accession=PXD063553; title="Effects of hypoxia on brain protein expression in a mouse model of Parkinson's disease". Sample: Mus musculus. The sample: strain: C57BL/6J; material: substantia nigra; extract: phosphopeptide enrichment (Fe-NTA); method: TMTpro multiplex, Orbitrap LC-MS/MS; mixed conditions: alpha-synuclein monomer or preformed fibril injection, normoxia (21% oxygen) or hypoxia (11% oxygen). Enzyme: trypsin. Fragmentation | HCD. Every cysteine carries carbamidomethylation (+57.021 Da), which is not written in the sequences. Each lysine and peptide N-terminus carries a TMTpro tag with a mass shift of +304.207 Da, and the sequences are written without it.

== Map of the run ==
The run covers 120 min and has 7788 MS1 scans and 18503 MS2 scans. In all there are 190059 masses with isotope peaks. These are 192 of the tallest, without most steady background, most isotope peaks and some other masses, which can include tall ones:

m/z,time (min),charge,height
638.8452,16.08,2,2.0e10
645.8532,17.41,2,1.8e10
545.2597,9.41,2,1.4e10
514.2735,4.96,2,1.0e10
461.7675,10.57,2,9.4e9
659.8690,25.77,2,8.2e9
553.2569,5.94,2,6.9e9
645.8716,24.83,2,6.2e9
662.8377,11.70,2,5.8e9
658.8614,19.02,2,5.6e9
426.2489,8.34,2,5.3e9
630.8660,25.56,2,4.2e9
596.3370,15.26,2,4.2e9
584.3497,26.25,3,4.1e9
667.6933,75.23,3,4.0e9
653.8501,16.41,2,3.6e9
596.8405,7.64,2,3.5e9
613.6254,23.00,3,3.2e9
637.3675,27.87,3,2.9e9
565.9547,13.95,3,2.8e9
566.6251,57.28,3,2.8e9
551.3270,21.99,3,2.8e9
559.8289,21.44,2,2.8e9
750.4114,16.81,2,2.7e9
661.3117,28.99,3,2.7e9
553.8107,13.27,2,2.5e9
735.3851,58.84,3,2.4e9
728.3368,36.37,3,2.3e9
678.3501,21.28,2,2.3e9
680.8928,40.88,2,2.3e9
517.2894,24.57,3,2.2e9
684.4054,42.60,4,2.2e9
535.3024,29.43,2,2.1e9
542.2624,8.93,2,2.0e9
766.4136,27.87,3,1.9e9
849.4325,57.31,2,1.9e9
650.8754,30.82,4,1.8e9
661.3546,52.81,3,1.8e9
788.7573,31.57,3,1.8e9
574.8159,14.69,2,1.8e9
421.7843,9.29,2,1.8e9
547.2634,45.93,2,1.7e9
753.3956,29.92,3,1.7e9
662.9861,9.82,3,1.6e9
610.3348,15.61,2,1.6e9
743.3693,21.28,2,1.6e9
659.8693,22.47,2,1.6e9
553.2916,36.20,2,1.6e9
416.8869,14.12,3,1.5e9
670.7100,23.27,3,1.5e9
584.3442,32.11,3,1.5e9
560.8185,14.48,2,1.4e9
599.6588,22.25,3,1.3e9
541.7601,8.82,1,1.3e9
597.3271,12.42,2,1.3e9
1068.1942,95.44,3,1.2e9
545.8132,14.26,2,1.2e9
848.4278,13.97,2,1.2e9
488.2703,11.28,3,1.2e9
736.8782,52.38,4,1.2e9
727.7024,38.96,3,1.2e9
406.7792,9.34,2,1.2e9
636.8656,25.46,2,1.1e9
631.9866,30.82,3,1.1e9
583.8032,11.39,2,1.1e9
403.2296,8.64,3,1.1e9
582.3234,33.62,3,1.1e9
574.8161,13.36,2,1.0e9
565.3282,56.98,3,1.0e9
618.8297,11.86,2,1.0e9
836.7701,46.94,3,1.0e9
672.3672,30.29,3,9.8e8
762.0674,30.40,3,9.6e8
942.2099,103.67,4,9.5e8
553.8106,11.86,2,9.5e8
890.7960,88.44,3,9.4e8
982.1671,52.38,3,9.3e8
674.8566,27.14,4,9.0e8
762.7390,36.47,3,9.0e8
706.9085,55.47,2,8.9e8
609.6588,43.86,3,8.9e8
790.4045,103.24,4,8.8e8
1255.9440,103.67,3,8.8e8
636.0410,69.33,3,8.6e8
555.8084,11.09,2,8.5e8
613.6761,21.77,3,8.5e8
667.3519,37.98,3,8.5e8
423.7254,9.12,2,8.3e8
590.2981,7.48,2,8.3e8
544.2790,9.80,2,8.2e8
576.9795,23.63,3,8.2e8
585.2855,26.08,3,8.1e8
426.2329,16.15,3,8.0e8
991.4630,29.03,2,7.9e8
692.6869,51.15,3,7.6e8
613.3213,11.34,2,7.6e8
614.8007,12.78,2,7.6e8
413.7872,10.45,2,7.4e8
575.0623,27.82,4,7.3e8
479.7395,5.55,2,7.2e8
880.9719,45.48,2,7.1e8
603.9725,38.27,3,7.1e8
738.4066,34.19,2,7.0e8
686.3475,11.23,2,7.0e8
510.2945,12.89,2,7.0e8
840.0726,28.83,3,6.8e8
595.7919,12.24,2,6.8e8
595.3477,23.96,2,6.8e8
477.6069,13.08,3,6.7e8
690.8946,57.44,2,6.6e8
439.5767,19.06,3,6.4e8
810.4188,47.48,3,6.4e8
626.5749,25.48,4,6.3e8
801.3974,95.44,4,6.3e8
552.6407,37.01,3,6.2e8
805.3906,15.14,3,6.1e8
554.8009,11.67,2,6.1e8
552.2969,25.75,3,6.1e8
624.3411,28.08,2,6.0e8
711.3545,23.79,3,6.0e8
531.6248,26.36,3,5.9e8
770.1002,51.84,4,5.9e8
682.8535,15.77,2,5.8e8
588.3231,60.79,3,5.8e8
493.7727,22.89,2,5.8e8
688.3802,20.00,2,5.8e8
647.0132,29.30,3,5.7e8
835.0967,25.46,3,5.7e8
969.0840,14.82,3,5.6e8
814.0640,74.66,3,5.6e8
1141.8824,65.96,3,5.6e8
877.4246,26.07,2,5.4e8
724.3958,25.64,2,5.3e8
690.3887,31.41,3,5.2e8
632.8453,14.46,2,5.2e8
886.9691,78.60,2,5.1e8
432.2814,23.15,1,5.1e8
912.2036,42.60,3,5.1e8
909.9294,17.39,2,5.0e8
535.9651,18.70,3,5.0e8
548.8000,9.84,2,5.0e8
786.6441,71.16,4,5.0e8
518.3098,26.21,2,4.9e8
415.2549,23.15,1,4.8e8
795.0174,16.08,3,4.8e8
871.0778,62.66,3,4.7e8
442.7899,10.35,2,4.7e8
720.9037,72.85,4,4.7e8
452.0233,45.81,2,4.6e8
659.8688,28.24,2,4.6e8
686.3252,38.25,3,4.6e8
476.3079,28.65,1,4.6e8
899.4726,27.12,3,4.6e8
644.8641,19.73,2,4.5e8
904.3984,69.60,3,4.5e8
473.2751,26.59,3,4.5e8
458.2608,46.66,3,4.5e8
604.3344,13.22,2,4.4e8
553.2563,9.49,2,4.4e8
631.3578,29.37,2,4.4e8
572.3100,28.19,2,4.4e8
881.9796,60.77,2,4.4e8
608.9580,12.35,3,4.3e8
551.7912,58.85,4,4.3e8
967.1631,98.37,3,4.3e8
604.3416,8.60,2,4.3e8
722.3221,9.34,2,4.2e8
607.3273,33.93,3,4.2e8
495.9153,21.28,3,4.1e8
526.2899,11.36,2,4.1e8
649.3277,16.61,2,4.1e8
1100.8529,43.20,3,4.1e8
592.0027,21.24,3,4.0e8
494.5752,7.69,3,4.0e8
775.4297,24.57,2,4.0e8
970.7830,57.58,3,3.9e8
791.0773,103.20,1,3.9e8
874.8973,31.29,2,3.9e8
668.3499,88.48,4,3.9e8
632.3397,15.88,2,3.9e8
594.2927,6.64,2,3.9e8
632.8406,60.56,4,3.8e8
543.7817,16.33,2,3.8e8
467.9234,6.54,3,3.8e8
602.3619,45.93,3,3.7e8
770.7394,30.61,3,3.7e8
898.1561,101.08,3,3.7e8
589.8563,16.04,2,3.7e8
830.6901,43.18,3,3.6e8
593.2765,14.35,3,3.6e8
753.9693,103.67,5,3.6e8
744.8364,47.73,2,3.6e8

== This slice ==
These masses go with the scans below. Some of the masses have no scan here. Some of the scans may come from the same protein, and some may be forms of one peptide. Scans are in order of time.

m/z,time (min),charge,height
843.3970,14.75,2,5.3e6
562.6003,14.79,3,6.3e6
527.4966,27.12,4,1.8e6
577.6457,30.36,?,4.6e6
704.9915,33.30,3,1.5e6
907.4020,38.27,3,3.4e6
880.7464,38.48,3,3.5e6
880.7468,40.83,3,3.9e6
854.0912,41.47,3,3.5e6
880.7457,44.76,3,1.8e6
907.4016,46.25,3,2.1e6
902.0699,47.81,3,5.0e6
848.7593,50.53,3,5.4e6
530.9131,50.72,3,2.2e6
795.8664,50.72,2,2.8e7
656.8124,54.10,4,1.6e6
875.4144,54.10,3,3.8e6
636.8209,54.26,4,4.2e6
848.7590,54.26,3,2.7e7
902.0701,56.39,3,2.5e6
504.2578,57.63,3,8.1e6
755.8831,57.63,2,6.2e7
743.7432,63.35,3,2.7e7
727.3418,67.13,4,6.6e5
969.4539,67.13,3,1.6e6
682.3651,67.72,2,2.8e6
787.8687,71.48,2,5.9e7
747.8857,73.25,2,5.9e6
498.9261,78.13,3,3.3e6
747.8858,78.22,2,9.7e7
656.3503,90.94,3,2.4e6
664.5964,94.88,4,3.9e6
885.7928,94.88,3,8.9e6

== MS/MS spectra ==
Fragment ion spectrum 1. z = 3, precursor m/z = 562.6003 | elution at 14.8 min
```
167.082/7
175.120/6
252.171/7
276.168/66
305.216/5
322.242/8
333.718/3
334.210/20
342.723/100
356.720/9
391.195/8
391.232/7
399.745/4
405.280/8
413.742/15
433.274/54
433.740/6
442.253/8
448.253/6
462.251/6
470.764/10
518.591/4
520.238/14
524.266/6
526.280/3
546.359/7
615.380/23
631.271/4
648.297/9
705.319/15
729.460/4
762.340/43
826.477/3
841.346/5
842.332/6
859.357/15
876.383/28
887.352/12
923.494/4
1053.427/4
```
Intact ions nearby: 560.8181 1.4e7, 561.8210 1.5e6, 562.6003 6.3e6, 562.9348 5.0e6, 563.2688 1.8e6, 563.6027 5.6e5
Peptide call: QLS(ph)PNGGQEDTR
Confidence: almost certain, 99%
From: C-Jun-amino-terminal kinase-interacting protein 3 (Mapk8ip3, Q9ESN9)
Ions assigned: y(1) 175.120 | y(2) 276.168 | intact tag 305.216 | y(3) 391.195 | a(1) 405.280 | b(1) 433.274 | y(4) 520.238 | b(2) 546.359 | b(3)-H3PO4 615.380 | y(5)-NH3 631.271 | y(5) 648.297 | y(6) 705.319 | y(7) 762.340 | b(5)-H3PO4 826.477 | y(8)-NH3 859.357 | y(8) 876.383

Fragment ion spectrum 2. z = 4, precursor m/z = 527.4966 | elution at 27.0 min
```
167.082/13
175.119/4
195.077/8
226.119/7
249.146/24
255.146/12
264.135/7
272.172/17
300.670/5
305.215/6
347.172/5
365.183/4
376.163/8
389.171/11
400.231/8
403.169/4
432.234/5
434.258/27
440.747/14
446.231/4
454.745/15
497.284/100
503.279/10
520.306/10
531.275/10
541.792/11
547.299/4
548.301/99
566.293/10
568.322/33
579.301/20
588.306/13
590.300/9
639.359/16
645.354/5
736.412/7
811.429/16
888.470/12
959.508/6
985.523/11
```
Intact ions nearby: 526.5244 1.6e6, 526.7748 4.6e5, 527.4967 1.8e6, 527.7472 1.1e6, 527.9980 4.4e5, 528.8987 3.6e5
Peptide call: ENPPS(ph)PPTS(ph)PAAPQPR
Confidence: highly likely, 85%
Close rivals: ENPPS(ph)PPT(ph)SPAAPQPR, less likely, 10%
From: Swi5-dependent recombination DNA repair protein 1 homolog (Sfr1, Q8BP27)
Ions assigned under the best match: y(1) 175.119 | internal PQ 226.119 | y(4)++ 249.146 | y(2)-NH3 255.146 | y(2) 272.172 | intact tag 305.215 | y(3) 400.231 | b(1) 434.258 | y(4) 497.284 | a(2) 520.306 | b(2)-NH3 531.275 | b(2) 548.301 | y(5) 568.322 | y(6) 639.359 | b(3) 645.354 | y(7) 736.412 | b(5)-H3PO4 811.429

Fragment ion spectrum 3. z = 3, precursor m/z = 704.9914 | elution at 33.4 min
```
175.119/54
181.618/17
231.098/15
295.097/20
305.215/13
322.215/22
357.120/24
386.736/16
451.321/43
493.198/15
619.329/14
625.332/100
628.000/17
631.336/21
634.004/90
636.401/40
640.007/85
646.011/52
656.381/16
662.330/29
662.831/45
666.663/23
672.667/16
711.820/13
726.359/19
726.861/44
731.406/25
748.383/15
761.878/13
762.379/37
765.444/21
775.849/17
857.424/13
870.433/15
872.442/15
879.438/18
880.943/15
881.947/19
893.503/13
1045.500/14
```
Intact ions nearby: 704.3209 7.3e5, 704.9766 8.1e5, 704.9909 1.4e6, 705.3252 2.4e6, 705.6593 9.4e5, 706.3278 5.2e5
Peptide call: RIS(ph)ETS(ph)EDQTLVDR
Confidence: more likely than not, 70%
Close rivals: RIS(ph)ET(ph)SEDQTLVDR, less likely, 15%
From: Histamine H1 receptor (Hrh1, P70174)
Ions assigned under the best match: y(1) 175.119 | intact tag 305.215 | b(3)-H3PO4++ 322.215 | b(4)-H3PO4++ 386.736 | y(6) 731.406 | b(4) 870.433

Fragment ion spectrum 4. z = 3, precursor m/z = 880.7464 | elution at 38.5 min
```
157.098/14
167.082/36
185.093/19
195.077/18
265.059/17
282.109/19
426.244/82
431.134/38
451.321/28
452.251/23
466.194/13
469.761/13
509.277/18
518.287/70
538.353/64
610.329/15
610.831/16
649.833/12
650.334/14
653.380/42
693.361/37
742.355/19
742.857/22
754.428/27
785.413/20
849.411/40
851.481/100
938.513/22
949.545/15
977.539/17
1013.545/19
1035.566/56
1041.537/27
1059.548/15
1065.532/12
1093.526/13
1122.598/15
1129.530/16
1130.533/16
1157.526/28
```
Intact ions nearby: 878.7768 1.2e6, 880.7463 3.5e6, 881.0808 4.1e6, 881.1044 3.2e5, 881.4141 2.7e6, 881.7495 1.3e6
Peptide call: M(ox)GPSSS(ph)PIPS(ph)PSPSPTDSK
Confidence: more likely than not, 80%
Close rivals: M(ox)GPSS(ph)SPIPS(ph)PSPSPTDSK, less likely, 10%; M(ox)GPS(ph)SSPIPS(ph)PSPSPTDSK, less likely, 5%
From: Protein kinase C gamma type (Prkcg, P63318)
Ions assigned under the best match: internal PS-CO 157.098 | internal PS-H2O 167.082 | internal PS 185.093 | internal S(ph)P 265.059 | y(5)++ 426.244 | y(1) 451.321 | b(1) 452.251 | y(6)++ 469.761 | b(2) 509.277 | y(7)++ 518.287 | y(2) 538.353 | y(9)++ 610.329 | y(9)++ isotope 610.831 | y(3) 653.380 | b(4) 693.361 | y(11)++ 742.355 | y(11)++ isotope 742.857 | y(4) 754.428 | b(6)-H3PO4 849.411 | y(5) 851.481 | y(6) 938.513 | y(7) 1035.566 | b(8)-H3PO4 1059.548 | b(8)-CH4SO 1093.526 | y(8) 1122.598 | a(8) 1129.530 | a(8) isotope 1130.533 | b(8) 1157.526

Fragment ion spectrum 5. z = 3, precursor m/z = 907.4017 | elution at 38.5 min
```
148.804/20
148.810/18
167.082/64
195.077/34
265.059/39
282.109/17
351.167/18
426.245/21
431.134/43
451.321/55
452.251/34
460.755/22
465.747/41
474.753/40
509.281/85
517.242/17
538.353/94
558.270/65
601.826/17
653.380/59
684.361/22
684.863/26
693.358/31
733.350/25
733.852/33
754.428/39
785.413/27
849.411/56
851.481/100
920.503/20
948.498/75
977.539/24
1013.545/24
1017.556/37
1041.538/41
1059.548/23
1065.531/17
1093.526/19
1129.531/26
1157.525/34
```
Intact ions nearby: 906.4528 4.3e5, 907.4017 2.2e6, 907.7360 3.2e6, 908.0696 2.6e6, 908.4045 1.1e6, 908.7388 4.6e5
Peptide call: M(ox)GPSSS(ph)PIPSPS(ph)PS(ph)PTDSK
Confidence: about even, 55%
Close rivals: M(ox)GPSSS(ph)PIPS(ph)PSPS(ph)PTDSK, less likely, 20%; M(ox)GPSS(ph)SPIPSPS(ph)PS(ph)PTDSK, less likely, 15%; M(ox)GPSS(ph)SPIPS(ph)PSPS(ph)PTDSK, less likely, 5%
From: Protein kinase C gamma type (Prkcg, P63318)
Ions assigned under the best match: internal S(ph)P 265.059 | y(5)++ 426.245 | y(1) 451.321 | b(1) 452.251 | y(6)-H3PO4++ 460.755 | y(2) 538.353 | y(7)++ 558.270 | y(3) 653.380 | b(4) 693.358 | y(11)-H3PO4++ 733.350 | y(11)-H3PO4++ isotope 733.852 | y(4) 754.428 | b(6)-H3PO4 849.411 | y(5) 851.481 | y(6)-H3PO4 920.503 | y(7)-H3PO4 1017.556 | b(8)-H3PO4 1059.548 | b(8)-CH4SO 1093.526 | a(8) 1129.531 | b(8) 1157.525

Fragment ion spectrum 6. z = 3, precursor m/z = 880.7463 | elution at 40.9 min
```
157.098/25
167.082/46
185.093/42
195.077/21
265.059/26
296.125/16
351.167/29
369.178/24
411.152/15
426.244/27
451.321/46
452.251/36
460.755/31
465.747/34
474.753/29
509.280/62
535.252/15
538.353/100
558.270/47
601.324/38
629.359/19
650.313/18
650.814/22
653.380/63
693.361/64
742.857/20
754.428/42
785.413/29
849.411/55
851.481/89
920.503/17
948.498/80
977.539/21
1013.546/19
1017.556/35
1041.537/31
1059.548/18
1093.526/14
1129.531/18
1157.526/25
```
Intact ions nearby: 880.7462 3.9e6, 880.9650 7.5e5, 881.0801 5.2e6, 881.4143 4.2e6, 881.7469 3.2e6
Peptide call: M(ox)GPSSS(ph)PIPSPSPS(ph)PTDSK
Confidence: more likely than not, 80%
Close rivals: M(ox)GPSS(ph)SPIPSPSPS(ph)PTDSK, less likely, 15%
From: Protein kinase C gamma type (Prkcg, P63318)
Ions assigned under the best match: internal PS-CO 157.098 | internal PS-H2O 167.082 | internal PS 185.093 | internal S(ph)P 265.059 | internal PSPS 369.178 | y(5)++ 426.244 | y(1) 451.321 | b(1) 452.251 | y(6)-H3PO4++ 460.755 | y(2) 538.353 | y(7)++ 558.270 | y(9)-H3PO4++ 601.324 | b(4)-CH4SO 629.359 | y(9)++ 650.313 | y(9)++ isotope 650.814 | y(3) 653.380 | b(4) 693.361 | y(4) 754.428 | b(6)-H3PO4 849.411 | y(5) 851.481 | y(6)-H3PO4 920.503 | y(7)-H3PO4 1017.556 | b(8)-H3PO4 1059.548 | b(8)-CH4SO 1093.526 | a(8) 1129.531 | b(8) 1157.526

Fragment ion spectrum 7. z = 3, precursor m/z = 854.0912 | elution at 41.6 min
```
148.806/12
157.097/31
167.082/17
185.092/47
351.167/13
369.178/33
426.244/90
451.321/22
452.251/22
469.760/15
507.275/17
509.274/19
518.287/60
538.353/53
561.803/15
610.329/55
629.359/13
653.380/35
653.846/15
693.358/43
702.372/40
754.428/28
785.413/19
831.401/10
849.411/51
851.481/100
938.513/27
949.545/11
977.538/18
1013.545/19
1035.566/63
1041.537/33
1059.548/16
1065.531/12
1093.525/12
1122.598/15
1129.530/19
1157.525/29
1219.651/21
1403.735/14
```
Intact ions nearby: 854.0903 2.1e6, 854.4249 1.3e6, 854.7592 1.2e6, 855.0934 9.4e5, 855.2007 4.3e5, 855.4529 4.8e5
Peptide call: M(ox)GPSSS(ph)PIPSPSPSPTDSK
Confidence: more likely than not, 80%
Close rivals: M(ox)GPSS(ph)SPIPSPSPSPTDSK, less likely, 15%
From: Protein kinase C gamma type (Prkcg, P63318)
Ions assigned under the best match: internal PS-CO 157.097 | internal PS-H2O 167.082 | internal PS 185.092 | internal PSPS 369.178 | y(5)++ 426.244 | y(1) 451.321 | b(1) 452.251 | y(6)++ 469.760 | b(2) 509.274 | y(7)++ 518.287 | y(2) 538.353 | y(8)++ 561.803 | y(9)++ 610.329 | b(4)-CH4SO 629.359 | y(3) 653.380 | y(10)++ 653.846 | b(4) 693.358 | y(11)++ 702.372 | y(4) 754.428 | b(6)-H3PO4 849.411 | y(5) 851.481 | y(6) 938.513 | y(7) 1035.566 | b(8)-H3PO4 1059.548 | b(8)-CH4SO 1093.525 | y(8) 1122.598 | a(8) 1129.530 | b(8) 1157.525 | y(9) 1219.651 | y(11) 1403.735

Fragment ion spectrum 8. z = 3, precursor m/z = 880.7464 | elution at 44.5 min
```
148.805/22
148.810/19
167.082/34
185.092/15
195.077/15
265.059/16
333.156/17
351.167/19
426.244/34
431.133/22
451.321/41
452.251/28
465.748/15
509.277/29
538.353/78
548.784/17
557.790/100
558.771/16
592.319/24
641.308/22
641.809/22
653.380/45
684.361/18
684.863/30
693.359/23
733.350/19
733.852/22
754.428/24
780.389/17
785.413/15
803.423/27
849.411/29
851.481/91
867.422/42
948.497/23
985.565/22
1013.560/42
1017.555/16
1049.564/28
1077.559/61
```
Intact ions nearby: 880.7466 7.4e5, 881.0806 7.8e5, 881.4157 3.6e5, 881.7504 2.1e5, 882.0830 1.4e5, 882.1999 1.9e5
Peptide call: M(ox)GPSSSPIPSPS(ph)PS(ph)PTDSK
Confidence: highly likely, 85%
Close rivals: M(ox)GPSSSPIPS(ph)PSPS(ph)PTDSK, less likely, 15%
From: Protein kinase C gamma type (Prkcg, P63318)
Ions assigned under the best match: internal PS-H2O 167.082 | internal PS 185.092 | internal PS(ph) 265.059 | y(5)++ 426.244 | y(1) 451.321 | b(1) 452.251 | b(2) 509.277 | y(2) 538.353 | y(9)-H3PO4++ 641.308 | y(9)-H3PO4++ isotope 641.809 | y(3) 653.380 | b(4) 693.359 | y(11)-H3PO4++ 733.350 | y(11)-H3PO4++ isotope 733.852 | y(4) 754.428 | b(5) 780.389 | b(6)-CH4SO 803.423 | b(6)-H2O 849.411 | y(5) 851.481 | b(6) 867.422 | b(8)-CH4SO 1013.560 | y(7)-H3PO4 1017.555 | a(8) 1049.564 | b(8) 1077.559

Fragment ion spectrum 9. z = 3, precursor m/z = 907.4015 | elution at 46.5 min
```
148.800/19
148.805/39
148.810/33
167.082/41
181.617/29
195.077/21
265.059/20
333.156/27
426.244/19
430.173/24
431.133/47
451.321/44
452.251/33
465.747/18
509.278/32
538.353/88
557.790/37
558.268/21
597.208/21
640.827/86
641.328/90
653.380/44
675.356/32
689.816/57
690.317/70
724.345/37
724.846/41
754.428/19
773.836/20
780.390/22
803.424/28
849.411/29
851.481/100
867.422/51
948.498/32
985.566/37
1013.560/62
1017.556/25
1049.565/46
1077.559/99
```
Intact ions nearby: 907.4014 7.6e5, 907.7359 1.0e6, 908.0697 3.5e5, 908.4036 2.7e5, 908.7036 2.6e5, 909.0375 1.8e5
Against scan 8, this peptide measures about 79.97 Da heavier. Shared peaks include that scan's b(6), b(8), y(1), y(2), y(3), y(4), y(5) and y(5)++.
Peptide call: M(ox)GPSSSPIPS(ph)PS(ph)PS(ph)PTDSK
Confidence: highly likely, 95%
From: Protein kinase C gamma type (Prkcg, P63318)
Ions assigned: internal PS(ph) 265.059 | y(5)++ 426.244 | y(1) 451.321 | b(1) 452.251 | b(2) 509.278 | y(2) 538.353 | y(7)++ 558.268 | y(3) 653.380 | y(4) 754.428 | b(5) 780.390 | b(6)-CH4SO 803.424 | b(6)-H2O 849.411 | y(5) 851.481 | b(6) 867.422 | b(8)-CH4SO 1013.560 | y(7)-H3PO4 1017.556 | a(8) 1049.565 | b(8) 1077.559

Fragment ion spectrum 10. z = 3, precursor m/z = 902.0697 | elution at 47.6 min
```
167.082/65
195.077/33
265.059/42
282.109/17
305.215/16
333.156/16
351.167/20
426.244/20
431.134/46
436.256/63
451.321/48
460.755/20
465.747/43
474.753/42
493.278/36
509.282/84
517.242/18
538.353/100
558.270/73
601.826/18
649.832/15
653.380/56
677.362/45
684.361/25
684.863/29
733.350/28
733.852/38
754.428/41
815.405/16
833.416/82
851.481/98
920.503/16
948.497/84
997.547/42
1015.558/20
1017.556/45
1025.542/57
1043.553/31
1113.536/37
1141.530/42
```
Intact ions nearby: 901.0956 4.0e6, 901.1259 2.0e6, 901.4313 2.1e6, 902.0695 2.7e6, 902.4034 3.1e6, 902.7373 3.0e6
Compared with scan 9, this peptide measures about 16.00 Da lighter. The peaks in common include that scan's y(1), y(2), y(3), y(4), y(5), y(5)++ and y(7)++. Moved by the same mass: scan 9's b(1) to 436.256, b(2) to 493.278.
Peptide call: MGPSSS(ph)PIPSPS(ph)PS(ph)PTDSK
Confidence: about even, 60%
Close rivals: MGPSSS(ph)PIPS(ph)PSPS(ph)PTDSK, less likely, 20%; MGPSS(ph)SPIPSPS(ph)PS(ph)PTDSK, less likely, 10%
From: Protein kinase C gamma type (Prkcg, P63318)
Ions assigned under the best match: internal S(ph)P 265.059 | intact tag 305.215 | y(5)++ 426.244 | b(1) 436.256 | y(1) 451.321 | y(6)-H3PO4++ 460.755 | b(2) 493.278 | y(7)-H3PO4++ 509.282 | y(2) 538.353 | y(7)++ 558.270 | y(3) 653.380 | b(4) 677.362 | y(11)-H3PO4++ 733.350 | y(11)-H3PO4++ isotope 733.852 | y(4) 754.428 | b(6)-H3PO4 833.416 | y(5) 851.481 | y(6)-H3PO4 920.503 | y(7)-H3PO4 1017.556 | b(8)-H3PO4 1043.553 | a(8) 1113.536 | b(8) 1141.530

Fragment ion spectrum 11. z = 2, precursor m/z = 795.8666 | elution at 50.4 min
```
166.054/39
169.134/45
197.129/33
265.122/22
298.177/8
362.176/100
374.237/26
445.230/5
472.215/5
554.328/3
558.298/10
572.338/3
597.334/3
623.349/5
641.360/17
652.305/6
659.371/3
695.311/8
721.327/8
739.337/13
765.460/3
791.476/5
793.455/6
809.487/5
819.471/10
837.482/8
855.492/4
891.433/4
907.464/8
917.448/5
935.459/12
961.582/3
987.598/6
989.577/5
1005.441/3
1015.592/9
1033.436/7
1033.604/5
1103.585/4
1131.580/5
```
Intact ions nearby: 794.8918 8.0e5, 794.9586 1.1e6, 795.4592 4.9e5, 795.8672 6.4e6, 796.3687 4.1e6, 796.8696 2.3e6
Peptide call: S(ph)PTS(ph)PVPVPVM(ox)
Confidence: almost certain, 98%
From: Protein kinase C gamma type (Prkcg, P63318)
Ions assigned: y(1) 166.054 | internal PV-CO 169.134 | internal PV 197.129 | y(2) 265.122 | y(3)-CH4SO 298.177 | y(3) 362.176 | b(1) 472.215 | y(5) 558.298 | b(3)-H3PO4 572.338 | b(3)-H2O 652.305 | b(4)-H3PO4 739.337 | b(6)-H3PO4 935.459 | a(6) 1005.441 | b(6) 1033.436 | b(8)-H3PO4 1131.580

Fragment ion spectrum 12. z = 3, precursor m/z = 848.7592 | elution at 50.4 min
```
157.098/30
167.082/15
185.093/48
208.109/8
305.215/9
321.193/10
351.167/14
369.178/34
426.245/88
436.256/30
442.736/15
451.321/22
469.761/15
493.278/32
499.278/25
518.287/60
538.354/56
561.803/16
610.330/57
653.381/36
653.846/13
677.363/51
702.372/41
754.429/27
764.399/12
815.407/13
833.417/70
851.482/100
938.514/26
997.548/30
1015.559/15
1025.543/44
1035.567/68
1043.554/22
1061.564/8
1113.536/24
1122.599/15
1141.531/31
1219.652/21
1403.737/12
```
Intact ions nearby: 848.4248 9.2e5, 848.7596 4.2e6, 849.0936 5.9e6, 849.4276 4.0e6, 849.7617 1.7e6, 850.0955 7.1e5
Against scan 8, the neutral mass is about 95.96 Da lighter. Recurring here: that scan's y(1), y(2), y(3), y(4), y(5) and y(5)++.
Peptide call: MGPSSS(ph)PIPSPSPSPTDSK
Confidence: almost certain, 98%
From: Protein kinase C gamma type (Prkcg, P63318)
Ions assigned: internal PS-CO 157.098 | internal PS-H2O 167.082 | internal PS 185.093 | intact tag 305.215 | internal PSPS 369.178 | y(5)++ 426.245 | b(1) 436.256 | y(1) 451.321 | y(6)++ 469.761 | b(2) 493.278 | y(7)++ 518.287 | y(2) 538.354 | y(8)++ 561.803 | y(9)++ 610.330 | y(3) 653.381 | y(10)++ 653.846 | b(4) 677.363 | y(11)++ 702.372 | y(4) 754.429 | b(5) 764.399 | b(6)-H3PO4 833.417 | y(5) 851.482 | y(6) 938.514 | y(7) 1035.567 | b(8)-H3PO4 1043.554 | a(8) 1113.536 | y(8) 1122.599 | b(8) 1141.531 | y(9) 1219.652 | y(11) 1403.737

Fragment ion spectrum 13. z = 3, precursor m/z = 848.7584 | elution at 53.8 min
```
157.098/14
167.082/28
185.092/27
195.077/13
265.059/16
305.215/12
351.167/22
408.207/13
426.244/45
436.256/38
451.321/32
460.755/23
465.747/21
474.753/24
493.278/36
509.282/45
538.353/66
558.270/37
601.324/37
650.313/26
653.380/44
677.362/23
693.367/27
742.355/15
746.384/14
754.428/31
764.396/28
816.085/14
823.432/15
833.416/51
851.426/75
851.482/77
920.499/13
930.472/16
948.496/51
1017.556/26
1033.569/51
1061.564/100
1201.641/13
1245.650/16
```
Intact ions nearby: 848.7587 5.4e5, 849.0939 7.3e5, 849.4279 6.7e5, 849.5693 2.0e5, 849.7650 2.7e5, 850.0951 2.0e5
Same precursor as scan 12, but 3 min later. A modification may sit on another residue here, which would move the fragments between the two sites. Recurring here: scan 12's b(4), b(5), y(1), y(2), y(3), y(4), y(5) and y(5)++.
Peptide call: MGPSSSPIPSPSPS(ph)PTDSK
Confidence: almost certain, 99%
From: Protein kinase C gamma type (Prkcg, P63318)
Ions assigned: internal PS-CO 157.098 | internal PS-H2O 167.082 | internal PS 185.092 | internal PS(ph) 265.059 | intact tag 305.215 | y(5)++ 426.244 | b(1) 436.256 | y(1) 451.321 | y(6)-H3PO4++ 460.755 | b(2) 493.278 | y(7)-H3PO4++ 509.282 | y(2) 538.353 | y(7)++ 558.270 | y(9)-H3PO4++ 601.324 | y(9)++ 650.313 | y(3) 653.380 | b(4) 677.362 | y(11)-H3PO4++ 693.367 | y(11)++ 742.355 | b(5)-H2O 746.384 | y(4) 754.428 | b(5) 764.396 | a(6) 823.432 | b(6)-H2O 833.416 | b(6) 851.426 | y(5) 851.482 | y(6)-H3PO4 920.499 | b(7)-H2O 930.472 | y(7)-H3PO4 1017.556 | a(8) 1033.569 | b(8) 1061.564 | y(9)-H3PO4 1201.641 | b(10) 1245.650

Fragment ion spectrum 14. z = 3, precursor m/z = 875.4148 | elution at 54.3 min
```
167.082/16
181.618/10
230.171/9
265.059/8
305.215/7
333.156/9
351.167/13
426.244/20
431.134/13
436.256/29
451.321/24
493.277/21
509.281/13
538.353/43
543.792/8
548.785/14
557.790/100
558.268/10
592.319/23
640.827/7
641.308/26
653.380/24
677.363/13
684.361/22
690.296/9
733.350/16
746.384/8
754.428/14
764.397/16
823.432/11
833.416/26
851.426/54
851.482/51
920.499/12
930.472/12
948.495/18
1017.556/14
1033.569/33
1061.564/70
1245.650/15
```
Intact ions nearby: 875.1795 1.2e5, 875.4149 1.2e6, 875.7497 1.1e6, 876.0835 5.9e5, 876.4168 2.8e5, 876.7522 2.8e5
Compared with scan 12, this peptide measures about 79.97 Da heavier. Recurring here: scan 12's b(4), b(5), y(1), y(2), y(3), y(4), y(5) and y(5)++. Shifted by that mass, divided by the ion's charge: that scan's y(7)++ to 558.268.
Peptide call: MGPSSSPIPSPS(ph)PS(ph)PTDSK
Confidence: almost certain, 99%
From: Protein kinase C gamma type (Prkcg, P63318)
Ions assigned: internal PS(ph) 265.059 | intact tag 305.215 | y(5)++ 426.244 | b(1) 436.256 | y(1) 451.321 | b(2) 493.277 | y(7)-H3PO4++ 509.281 | y(2) 538.353 | y(7)++ 558.268 | y(9)-H3PO4++ 641.308 | y(3) 653.380 | b(4) 677.363 | y(9)++ 690.296 | y(11)-H3PO4++ 733.350 | b(5)-H2O 746.384 | y(4) 754.428 | b(5) 764.397 | a(6) 823.432 | b(6)-H2O 833.416 | b(6) 851.426 | y(5) 851.482 | y(6)-H3PO4 920.499 | b(7)-H2O 930.472 | y(7)-H3PO4 1017.556 | a(8) 1033.569 | b(8) 1061.564 | b(10) 1245.650

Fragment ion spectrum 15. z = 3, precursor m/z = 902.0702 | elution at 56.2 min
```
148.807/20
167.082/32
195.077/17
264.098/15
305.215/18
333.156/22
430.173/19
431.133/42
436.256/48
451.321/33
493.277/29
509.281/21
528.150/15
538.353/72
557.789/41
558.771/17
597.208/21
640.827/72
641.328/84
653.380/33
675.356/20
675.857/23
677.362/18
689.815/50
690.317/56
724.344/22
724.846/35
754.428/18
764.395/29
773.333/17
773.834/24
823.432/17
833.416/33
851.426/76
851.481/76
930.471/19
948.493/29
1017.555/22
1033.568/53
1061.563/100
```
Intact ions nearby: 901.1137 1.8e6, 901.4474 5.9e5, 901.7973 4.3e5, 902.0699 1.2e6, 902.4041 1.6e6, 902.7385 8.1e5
Compared with scan 14, this peptide measures about 79.97 Da heavier. The peaks in common include that scan's b(5), b(6), b(8), y(1), y(2), y(3), y(4) and y(5).
Peptide call: MGPSSSPIPS(ph)PS(ph)PS(ph)PTDSK
Confidence: highly likely, 95%
From: Protein kinase C gamma type (Prkcg, P63318)
Ions assigned: intact tag 305.215 | b(1) 436.256 | y(1) 451.321 | b(2) 493.277 | y(7)-H3PO4++ 509.281 | y(2) 538.353 | y(3) 653.380 | b(4) 677.362 | y(4) 754.428 | b(5) 764.395 | y(11)-H3PO4++ 773.333 | y(11)-H3PO4++ isotope 773.834 | a(6) 823.432 | b(6)-H2O 833.416 | b(6) 851.426 | y(5) 851.481 | b(7)-H2O 930.471 | y(7)-H3PO4 1017.555 | a(8) 1033.568 | b(8) 1061.563

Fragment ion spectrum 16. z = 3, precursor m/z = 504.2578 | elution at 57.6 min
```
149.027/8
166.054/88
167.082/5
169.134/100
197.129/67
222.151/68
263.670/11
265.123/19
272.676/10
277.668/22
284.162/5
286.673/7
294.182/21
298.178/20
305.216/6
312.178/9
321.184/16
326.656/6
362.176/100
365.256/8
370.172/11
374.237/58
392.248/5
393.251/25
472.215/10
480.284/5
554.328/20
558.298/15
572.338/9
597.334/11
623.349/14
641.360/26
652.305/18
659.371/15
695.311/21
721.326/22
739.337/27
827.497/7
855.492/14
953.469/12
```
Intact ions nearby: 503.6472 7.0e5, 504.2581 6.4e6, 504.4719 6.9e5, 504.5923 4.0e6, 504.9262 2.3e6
Relative to scan 11, this peptide measures about 79.97 Da lighter. Recurring here: scan 11's b(1), y(1), y(2), y(3) and y(5). Shifted by that mass: that scan's b(6) to 953.469.
Peptide call: S(ph)PTSPVPVPVM(ox)
Confidence: almost certain, 98%
From: Protein kinase C gamma type (Prkcg, P63318)
Ions assigned: y(1) 166.054 | y(2) 265.123 | internal SPV 284.162 | internal PVP 294.182 | y(3)-CH4SO 298.178 | intact tag 305.216 | y(3) 362.176 | internal PVPV 393.251 | b(1) 472.215 | y(5) 558.298 | b(3)-H3PO4 572.338 | b(3)-H2O 652.305 | b(4)-H3PO4 659.371 | b(4)-H2O 739.337 | b(6)-H3PO4 855.492 | b(6) 953.469

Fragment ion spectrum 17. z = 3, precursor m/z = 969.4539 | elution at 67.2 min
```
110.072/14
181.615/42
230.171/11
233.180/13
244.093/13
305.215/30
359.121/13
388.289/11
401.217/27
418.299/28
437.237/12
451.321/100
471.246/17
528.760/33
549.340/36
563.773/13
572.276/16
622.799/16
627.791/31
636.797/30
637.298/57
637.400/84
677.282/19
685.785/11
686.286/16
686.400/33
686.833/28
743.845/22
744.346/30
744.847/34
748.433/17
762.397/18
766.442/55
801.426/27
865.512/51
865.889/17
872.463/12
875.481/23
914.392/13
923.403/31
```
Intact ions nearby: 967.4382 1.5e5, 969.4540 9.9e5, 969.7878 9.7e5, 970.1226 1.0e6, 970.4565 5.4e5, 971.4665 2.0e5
Peptide call: LMHDAS(ph)DSEVDQDDVVEWK
Confidence: almost certain, 98%
From: Activity-dependent neuroprotector homeobox protein (Adnp, Q9Z103)
Ions assigned: imm. H 110.072 | internal DQ 244.093 | intact tag 305.215 | internal DQD 359.121 | b(4)++ 401.217 | b(1) 418.299 | y(1) 451.321 | b(6)-H3PO4++ 471.246 | b(7)-H3PO4++ 528.760 | b(2) 549.340 | b(8)-H3PO4++ 572.276 | b(9)-H3PO4++ 636.797 | y(2) 637.400 | b(9)++ 685.785 | b(9)++ isotope 686.286 | b(3) 686.400 | b(11)-H3PO4++ 743.845 | b(11)-H3PO4++ isotope 744.346 | b(11)-H3PO4++ 2nd isotope 744.847 | y(3)-H2O 748.433 | y(3) 766.442 | b(4) 801.426 | y(4) 865.512 | b(5) 872.463

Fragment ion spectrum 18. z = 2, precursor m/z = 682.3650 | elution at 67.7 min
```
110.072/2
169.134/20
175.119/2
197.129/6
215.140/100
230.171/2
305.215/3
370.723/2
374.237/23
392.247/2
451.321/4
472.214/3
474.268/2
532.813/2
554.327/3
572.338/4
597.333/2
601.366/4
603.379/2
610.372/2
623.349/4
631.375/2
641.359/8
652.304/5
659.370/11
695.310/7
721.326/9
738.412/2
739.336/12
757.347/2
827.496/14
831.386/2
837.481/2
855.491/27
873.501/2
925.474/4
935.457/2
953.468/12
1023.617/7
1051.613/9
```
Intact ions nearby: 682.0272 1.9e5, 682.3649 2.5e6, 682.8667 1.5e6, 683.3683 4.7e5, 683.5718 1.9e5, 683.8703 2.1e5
Relative to scan 16, this peptide measures about 147.04 Da lighter. Shared peaks include that scan's b(1) and b(6). Moved by the same mass: scan 16's y(3) to 215.140 (y(2) here).
Peptide call: S(ph)PTSPVPVPV
Confidence: almost certain, 98%
From: Protein kinase C gamma type (Prkcg, P63318)
Ions assigned: y(2)-H2O 197.129 | y(2) 215.140 | intact tag 305.215 | b(1) 472.214 | b(3)-H3PO4 572.338 | b(3)-H2O 652.304 | b(4)-H3PO4 659.370 | b(4)-H2O 739.336 | b(4) 757.347 | b(6)-H3PO4 855.491 | a(6) 925.474 | b(6)-H2O 935.457 | b(6) 953.468 | b(8)-H3PO4 1051.613

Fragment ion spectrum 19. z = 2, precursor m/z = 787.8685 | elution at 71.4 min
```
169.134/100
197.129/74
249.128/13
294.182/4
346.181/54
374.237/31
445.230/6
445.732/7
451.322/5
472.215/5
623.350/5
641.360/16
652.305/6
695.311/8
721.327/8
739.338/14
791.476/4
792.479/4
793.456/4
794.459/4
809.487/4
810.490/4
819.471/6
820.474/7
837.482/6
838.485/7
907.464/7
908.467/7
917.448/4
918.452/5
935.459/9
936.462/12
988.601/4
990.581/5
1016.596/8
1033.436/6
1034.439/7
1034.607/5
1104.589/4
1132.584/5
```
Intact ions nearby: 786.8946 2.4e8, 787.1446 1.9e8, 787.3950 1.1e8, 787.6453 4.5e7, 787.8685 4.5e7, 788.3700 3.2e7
Against scan 11, the neutral mass is about 16.00 Da lighter. The peaks in common include scan 11's b(1) and b(6). Moved by the same mass: scan 11's y(2) to 249.128, y(3) to 346.181.
Peptide call: S(ph)PTS(ph)PVPVPVM
Confidence: more likely than not, 65%
Close rivals: S(ph)PT(ph)SPVPVPVM, less likely, 30%
From: Protein kinase C gamma type (Prkcg, P63318)
Ions assigned under the best match: y(2) 249.128 | internal PVP 294.182 | y(3) 346.181 | b(1) 472.215 | b(3)-H2O 652.305 | b(4)-H3PO4 739.338 | b(6)-H3PO4 935.459 | b(6) 1033.436

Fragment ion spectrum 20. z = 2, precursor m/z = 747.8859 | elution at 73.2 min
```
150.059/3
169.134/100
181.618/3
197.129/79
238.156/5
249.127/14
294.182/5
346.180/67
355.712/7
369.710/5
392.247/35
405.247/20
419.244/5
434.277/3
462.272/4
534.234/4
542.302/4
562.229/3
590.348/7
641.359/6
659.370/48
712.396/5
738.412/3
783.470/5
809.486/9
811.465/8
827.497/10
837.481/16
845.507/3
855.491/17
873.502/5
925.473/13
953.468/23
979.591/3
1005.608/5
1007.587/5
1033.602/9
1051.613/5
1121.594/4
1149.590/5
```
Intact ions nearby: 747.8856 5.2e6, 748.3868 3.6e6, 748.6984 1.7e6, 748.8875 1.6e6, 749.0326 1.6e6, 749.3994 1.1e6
Compared with scan 16, this peptide measures about 15.99 Da lighter. Recurring here: that scan's b(6). Shifted by that mass: scan 16's y(1) to 150.059, y(2) to 249.127, y(3) to 346.180, y(5) to 542.302.
Peptide call: SPTS(ph)PVPVPVM
Confidence: almost certain, 99%
From: Protein kinase C gamma type (Prkcg, P63318)
Ions assigned: y(1) 150.059 | internal PV-CO 169.134 | internal PV 197.129 | y(2) 249.127 | internal PVP 294.182 | y(3) 346.180 | b(1) 392.247 | y(5) 542.302 | internal PTS(ph)PV 562.229 | b(3) 590.348 | b(4)-H3PO4 659.370 | b(6)-H3PO4 855.491 | a(6) 925.473 | b(6) 953.468 | b(8)-H3PO4 1051.613 | a(8) 1121.594 | b(8) 1149.590

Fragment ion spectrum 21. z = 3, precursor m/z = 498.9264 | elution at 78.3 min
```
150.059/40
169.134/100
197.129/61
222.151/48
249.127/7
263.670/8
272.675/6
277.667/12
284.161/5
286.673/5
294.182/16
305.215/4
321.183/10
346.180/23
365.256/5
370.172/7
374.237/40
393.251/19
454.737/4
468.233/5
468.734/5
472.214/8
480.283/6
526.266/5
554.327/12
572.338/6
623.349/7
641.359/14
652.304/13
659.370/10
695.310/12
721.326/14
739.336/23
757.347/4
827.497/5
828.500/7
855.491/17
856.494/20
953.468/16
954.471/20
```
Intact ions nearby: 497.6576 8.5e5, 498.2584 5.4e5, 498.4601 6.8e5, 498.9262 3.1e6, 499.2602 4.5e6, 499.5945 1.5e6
The same neutral mass as scan 20, at another charge, but 5 min later. A modification may sit on another residue here, which would move the fragments between the two sites. Recurring here: that scan's b(6), y(1), y(2) and y(3).
Peptide call: S(ph)PTSPVPVPVM
Confidence: almost certain, 99%
From: Protein kinase C gamma type (Prkcg, P63318)
Ions assigned: y(1) 150.059 | y(2) 249.127 | internal SPV 284.161 | internal PVP 294.182 | intact tag 305.215 | y(3) 346.180 | internal PVPV 393.251 | b(1) 472.214 | b(3)-H3PO4 572.338 | b(3)-H2O 652.304 | b(4)-H3PO4 659.370 | b(4)-H2O 739.336 | b(4) 757.347 | b(6)-H3PO4 855.491 | b(6) 953.468

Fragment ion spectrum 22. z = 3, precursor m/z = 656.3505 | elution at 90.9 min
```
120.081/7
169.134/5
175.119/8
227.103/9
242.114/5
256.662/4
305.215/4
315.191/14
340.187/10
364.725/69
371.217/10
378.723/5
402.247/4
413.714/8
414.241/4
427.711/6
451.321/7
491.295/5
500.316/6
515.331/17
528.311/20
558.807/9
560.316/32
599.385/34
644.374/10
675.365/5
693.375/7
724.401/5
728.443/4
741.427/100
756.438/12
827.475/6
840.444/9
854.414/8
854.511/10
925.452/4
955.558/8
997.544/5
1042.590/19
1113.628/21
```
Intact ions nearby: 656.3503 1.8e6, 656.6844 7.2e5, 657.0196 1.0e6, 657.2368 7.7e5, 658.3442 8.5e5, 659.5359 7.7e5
Peptide call: WS(ph)PVASTLPELVQR
Confidence: almost certain, 99%
From: Dynactin subunit 2 (Dctn2, Q99KJ8)
Ions assigned: y(1) 175.119 | internal PE 227.103 | intact tag 305.215 | internal LPE 340.187 | y(6)++ 371.217 | y(3) 402.247 | b(1) 491.295 | y(4) 515.331 | b(2)-H3PO4 560.316 | y(5) 644.374 | y(6)-NH3 724.401 | y(6) 741.427 | b(4)-H3PO4 756.438 | b(5)-H3PO4 827.475 | b(4) 854.414 | y(7) 854.511 | b(5) 925.452 | y(8) 955.558 | y(9) 1042.590 | y(10) 1113.628

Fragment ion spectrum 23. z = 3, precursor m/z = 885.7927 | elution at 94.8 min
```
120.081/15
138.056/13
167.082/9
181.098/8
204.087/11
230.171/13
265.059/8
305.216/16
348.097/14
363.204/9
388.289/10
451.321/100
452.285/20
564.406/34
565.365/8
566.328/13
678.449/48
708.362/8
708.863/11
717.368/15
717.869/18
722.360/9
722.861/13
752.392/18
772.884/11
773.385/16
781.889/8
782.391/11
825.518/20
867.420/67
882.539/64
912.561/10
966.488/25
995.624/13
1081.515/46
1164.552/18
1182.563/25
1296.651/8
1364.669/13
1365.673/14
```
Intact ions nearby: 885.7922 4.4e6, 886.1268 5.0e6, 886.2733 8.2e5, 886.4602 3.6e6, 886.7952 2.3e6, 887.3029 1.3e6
Peptide call: FNGEDVDTIS(ph)PTLGFNIK
Confidence: highly likely, 95%
From: ADP-ribosylation factor-like protein 2 (Arl2, Q9D0J4)
Ions assigned: imm. F 120.081 | internal S(ph)P 265.059 | intact tag 305.216 | y(1) 451.321 | b(1) 452.285 | y(2) 564.406 | b(2) 566.328 | y(3) 678.449 | b(4) 752.392 | y(4) 825.518 | b(5) 867.420 | y(5) 882.539 | b(6) 966.488 | y(6) 995.624 | b(7) 1081.515 | b(8)-H2O 1164.552 | b(8) 1182.563 | b(10)-H3PO4 1364.669 | b(10)-H3PO4 isotope 1365.673

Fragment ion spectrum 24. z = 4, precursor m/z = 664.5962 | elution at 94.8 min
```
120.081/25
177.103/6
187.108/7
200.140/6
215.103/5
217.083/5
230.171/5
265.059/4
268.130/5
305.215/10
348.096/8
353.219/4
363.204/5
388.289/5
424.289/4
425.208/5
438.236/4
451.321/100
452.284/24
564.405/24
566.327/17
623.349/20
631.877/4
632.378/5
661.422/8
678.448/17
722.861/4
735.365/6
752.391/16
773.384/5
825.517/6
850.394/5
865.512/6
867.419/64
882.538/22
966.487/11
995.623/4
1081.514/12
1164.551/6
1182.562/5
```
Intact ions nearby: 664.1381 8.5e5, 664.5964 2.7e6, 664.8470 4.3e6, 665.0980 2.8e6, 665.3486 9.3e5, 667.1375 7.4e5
The same neutral mass as scan 23, at another charge and at about the same time. The peaks in common include that scan's b(7), b(8), y(1), y(2), y(3), y(4), y(5) and y(6).
Peptide call: FNGEDVDTIS(ph)PTLGFNIK
Confidence: highly likely, 95%
From: ADP-ribosylation factor-like protein 2 (Arl2, Q9D0J4)
Ions assigned: imm. F 120.081 | internal DV-CO 187.108 | internal DV 215.103 | internal DT 217.083 | internal S(ph)P 265.059 | intact tag 305.215 | a(1) 424.289 | y(1) 451.321 | b(1) 452.284 | y(2) 564.405 | b(2) 566.327 | b(3) 623.349 | y(9)-H3PO4++ 631.877 | y(9)-H3PO4++ isotope 632.378 | y(3)-NH3 661.422 | y(3) 678.448 | b(4)-NH3 735.365 | b(4) 752.391 | y(4) 825.517 | b(5)-NH3 850.394 | y(5)-NH3 865.512 | b(5) 867.419 | y(5) 882.538 | b(6) 966.487 | y(6) 995.623 | b(7) 1081.514 | b(8)-H2O 1164.551 | b(8) 1182.562

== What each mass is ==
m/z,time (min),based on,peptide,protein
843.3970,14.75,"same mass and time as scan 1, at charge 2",QLS(ph)PNGGQEDTR,Mapk8ip3
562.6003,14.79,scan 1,QLS(ph)PNGGQEDTR,Mapk8ip3
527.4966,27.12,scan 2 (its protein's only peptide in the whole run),ENPPS(ph)PPTS(ph)PAAPQPR (site uncertain),Sfr1 (rests on one peptide)
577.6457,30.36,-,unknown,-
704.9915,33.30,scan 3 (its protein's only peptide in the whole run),RIS(ph)ETS(ph)EDQTLVDR (site uncertain),Hrh1 (rests on one peptide)
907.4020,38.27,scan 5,M(ox)GPSSS(ph)PIPSPS(ph)PS(ph)PTDSK (site uncertain),Prkcg
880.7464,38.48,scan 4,M(ox)GPSSS(ph)PIPS(ph)PSPSPTDSK (site uncertain),Prkcg
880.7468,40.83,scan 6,M(ox)GPSSS(ph)PIPSPSPS(ph)PTDSK (site uncertain),Prkcg
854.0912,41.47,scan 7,M(ox)GPSSS(ph)PIPSPSPSPTDSK (site uncertain),Prkcg
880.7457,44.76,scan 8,M(ox)GPSSSPIPSPS(ph)PS(ph)PTDSK (site uncertain),Prkcg
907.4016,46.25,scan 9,M(ox)GPSSSPIPS(ph)PS(ph)PS(ph)PTDSK,Prkcg
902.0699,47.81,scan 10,MGPSSS(ph)PIPSPS(ph)PS(ph)PTDSK (site uncertain),Prkcg
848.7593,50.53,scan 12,MGPSSS(ph)PIPSPSPSPTDSK,Prkcg
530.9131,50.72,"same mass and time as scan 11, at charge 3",S(ph)PTS(ph)PVPVPVM(ox),Prkcg
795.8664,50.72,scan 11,S(ph)PTS(ph)PVPVPVM(ox),Prkcg
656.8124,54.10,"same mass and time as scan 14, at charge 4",MGPSSSPIPSPS(ph)PS(ph)PTDSK,Prkcg
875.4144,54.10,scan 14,MGPSSSPIPSPS(ph)PS(ph)PTDSK,Prkcg
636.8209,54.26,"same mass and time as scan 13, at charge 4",MGPSSSPIPSPSPS(ph)PTDSK,Prkcg
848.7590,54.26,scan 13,MGPSSSPIPSPSPS(ph)PTDSK,Prkcg
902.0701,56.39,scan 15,MGPSSSPIPS(ph)PS(ph)PS(ph)PTDSK,Prkcg
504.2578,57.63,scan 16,S(ph)PTSPVPVPVM(ox),Prkcg
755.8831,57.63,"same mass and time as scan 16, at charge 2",S(ph)PTSPVPVPVM(ox),Prkcg
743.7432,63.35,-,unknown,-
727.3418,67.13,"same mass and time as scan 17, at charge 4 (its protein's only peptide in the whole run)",LMHDAS(ph)DSEVDQDDVVEWK,Adnp (rests on one peptide)
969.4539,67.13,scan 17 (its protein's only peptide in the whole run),LMHDAS(ph)DSEVDQDDVVEWK,Adnp (rests on one peptide)
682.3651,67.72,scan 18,S(ph)PTSPVPVPV,Prkcg
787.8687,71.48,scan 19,S(ph)PTS(ph)PVPVPVM (site uncertain),Prkcg
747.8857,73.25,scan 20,SPTS(ph)PVPVPVM,Prkcg
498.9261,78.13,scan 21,S(ph)PTSPVPVPVM,Prkcg
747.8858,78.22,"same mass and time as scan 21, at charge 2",S(ph)PTSPVPVPVM,Prkcg
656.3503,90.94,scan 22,WS(ph)PVASTLPELVQR,Dctn2
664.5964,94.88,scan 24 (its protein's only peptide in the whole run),FNGEDVDTIS(ph)PTLGFNIK,Arl2 (rests on one peptide)
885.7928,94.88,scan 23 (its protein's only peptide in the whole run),FNGEDVDTIS(ph)PTLGFNIK,Arl2 (rests on one peptide)

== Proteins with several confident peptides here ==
- Scans 4, 5, 6, 7, 8, 9, 10, 11, 12, 13, 14, 15, 16, 18, 19, 20 and 21: 3 peptides of Protein kinase C gamma type (Prkcg, P63318). These scans cover residues 317-335 and 687-697 of its 697 residues.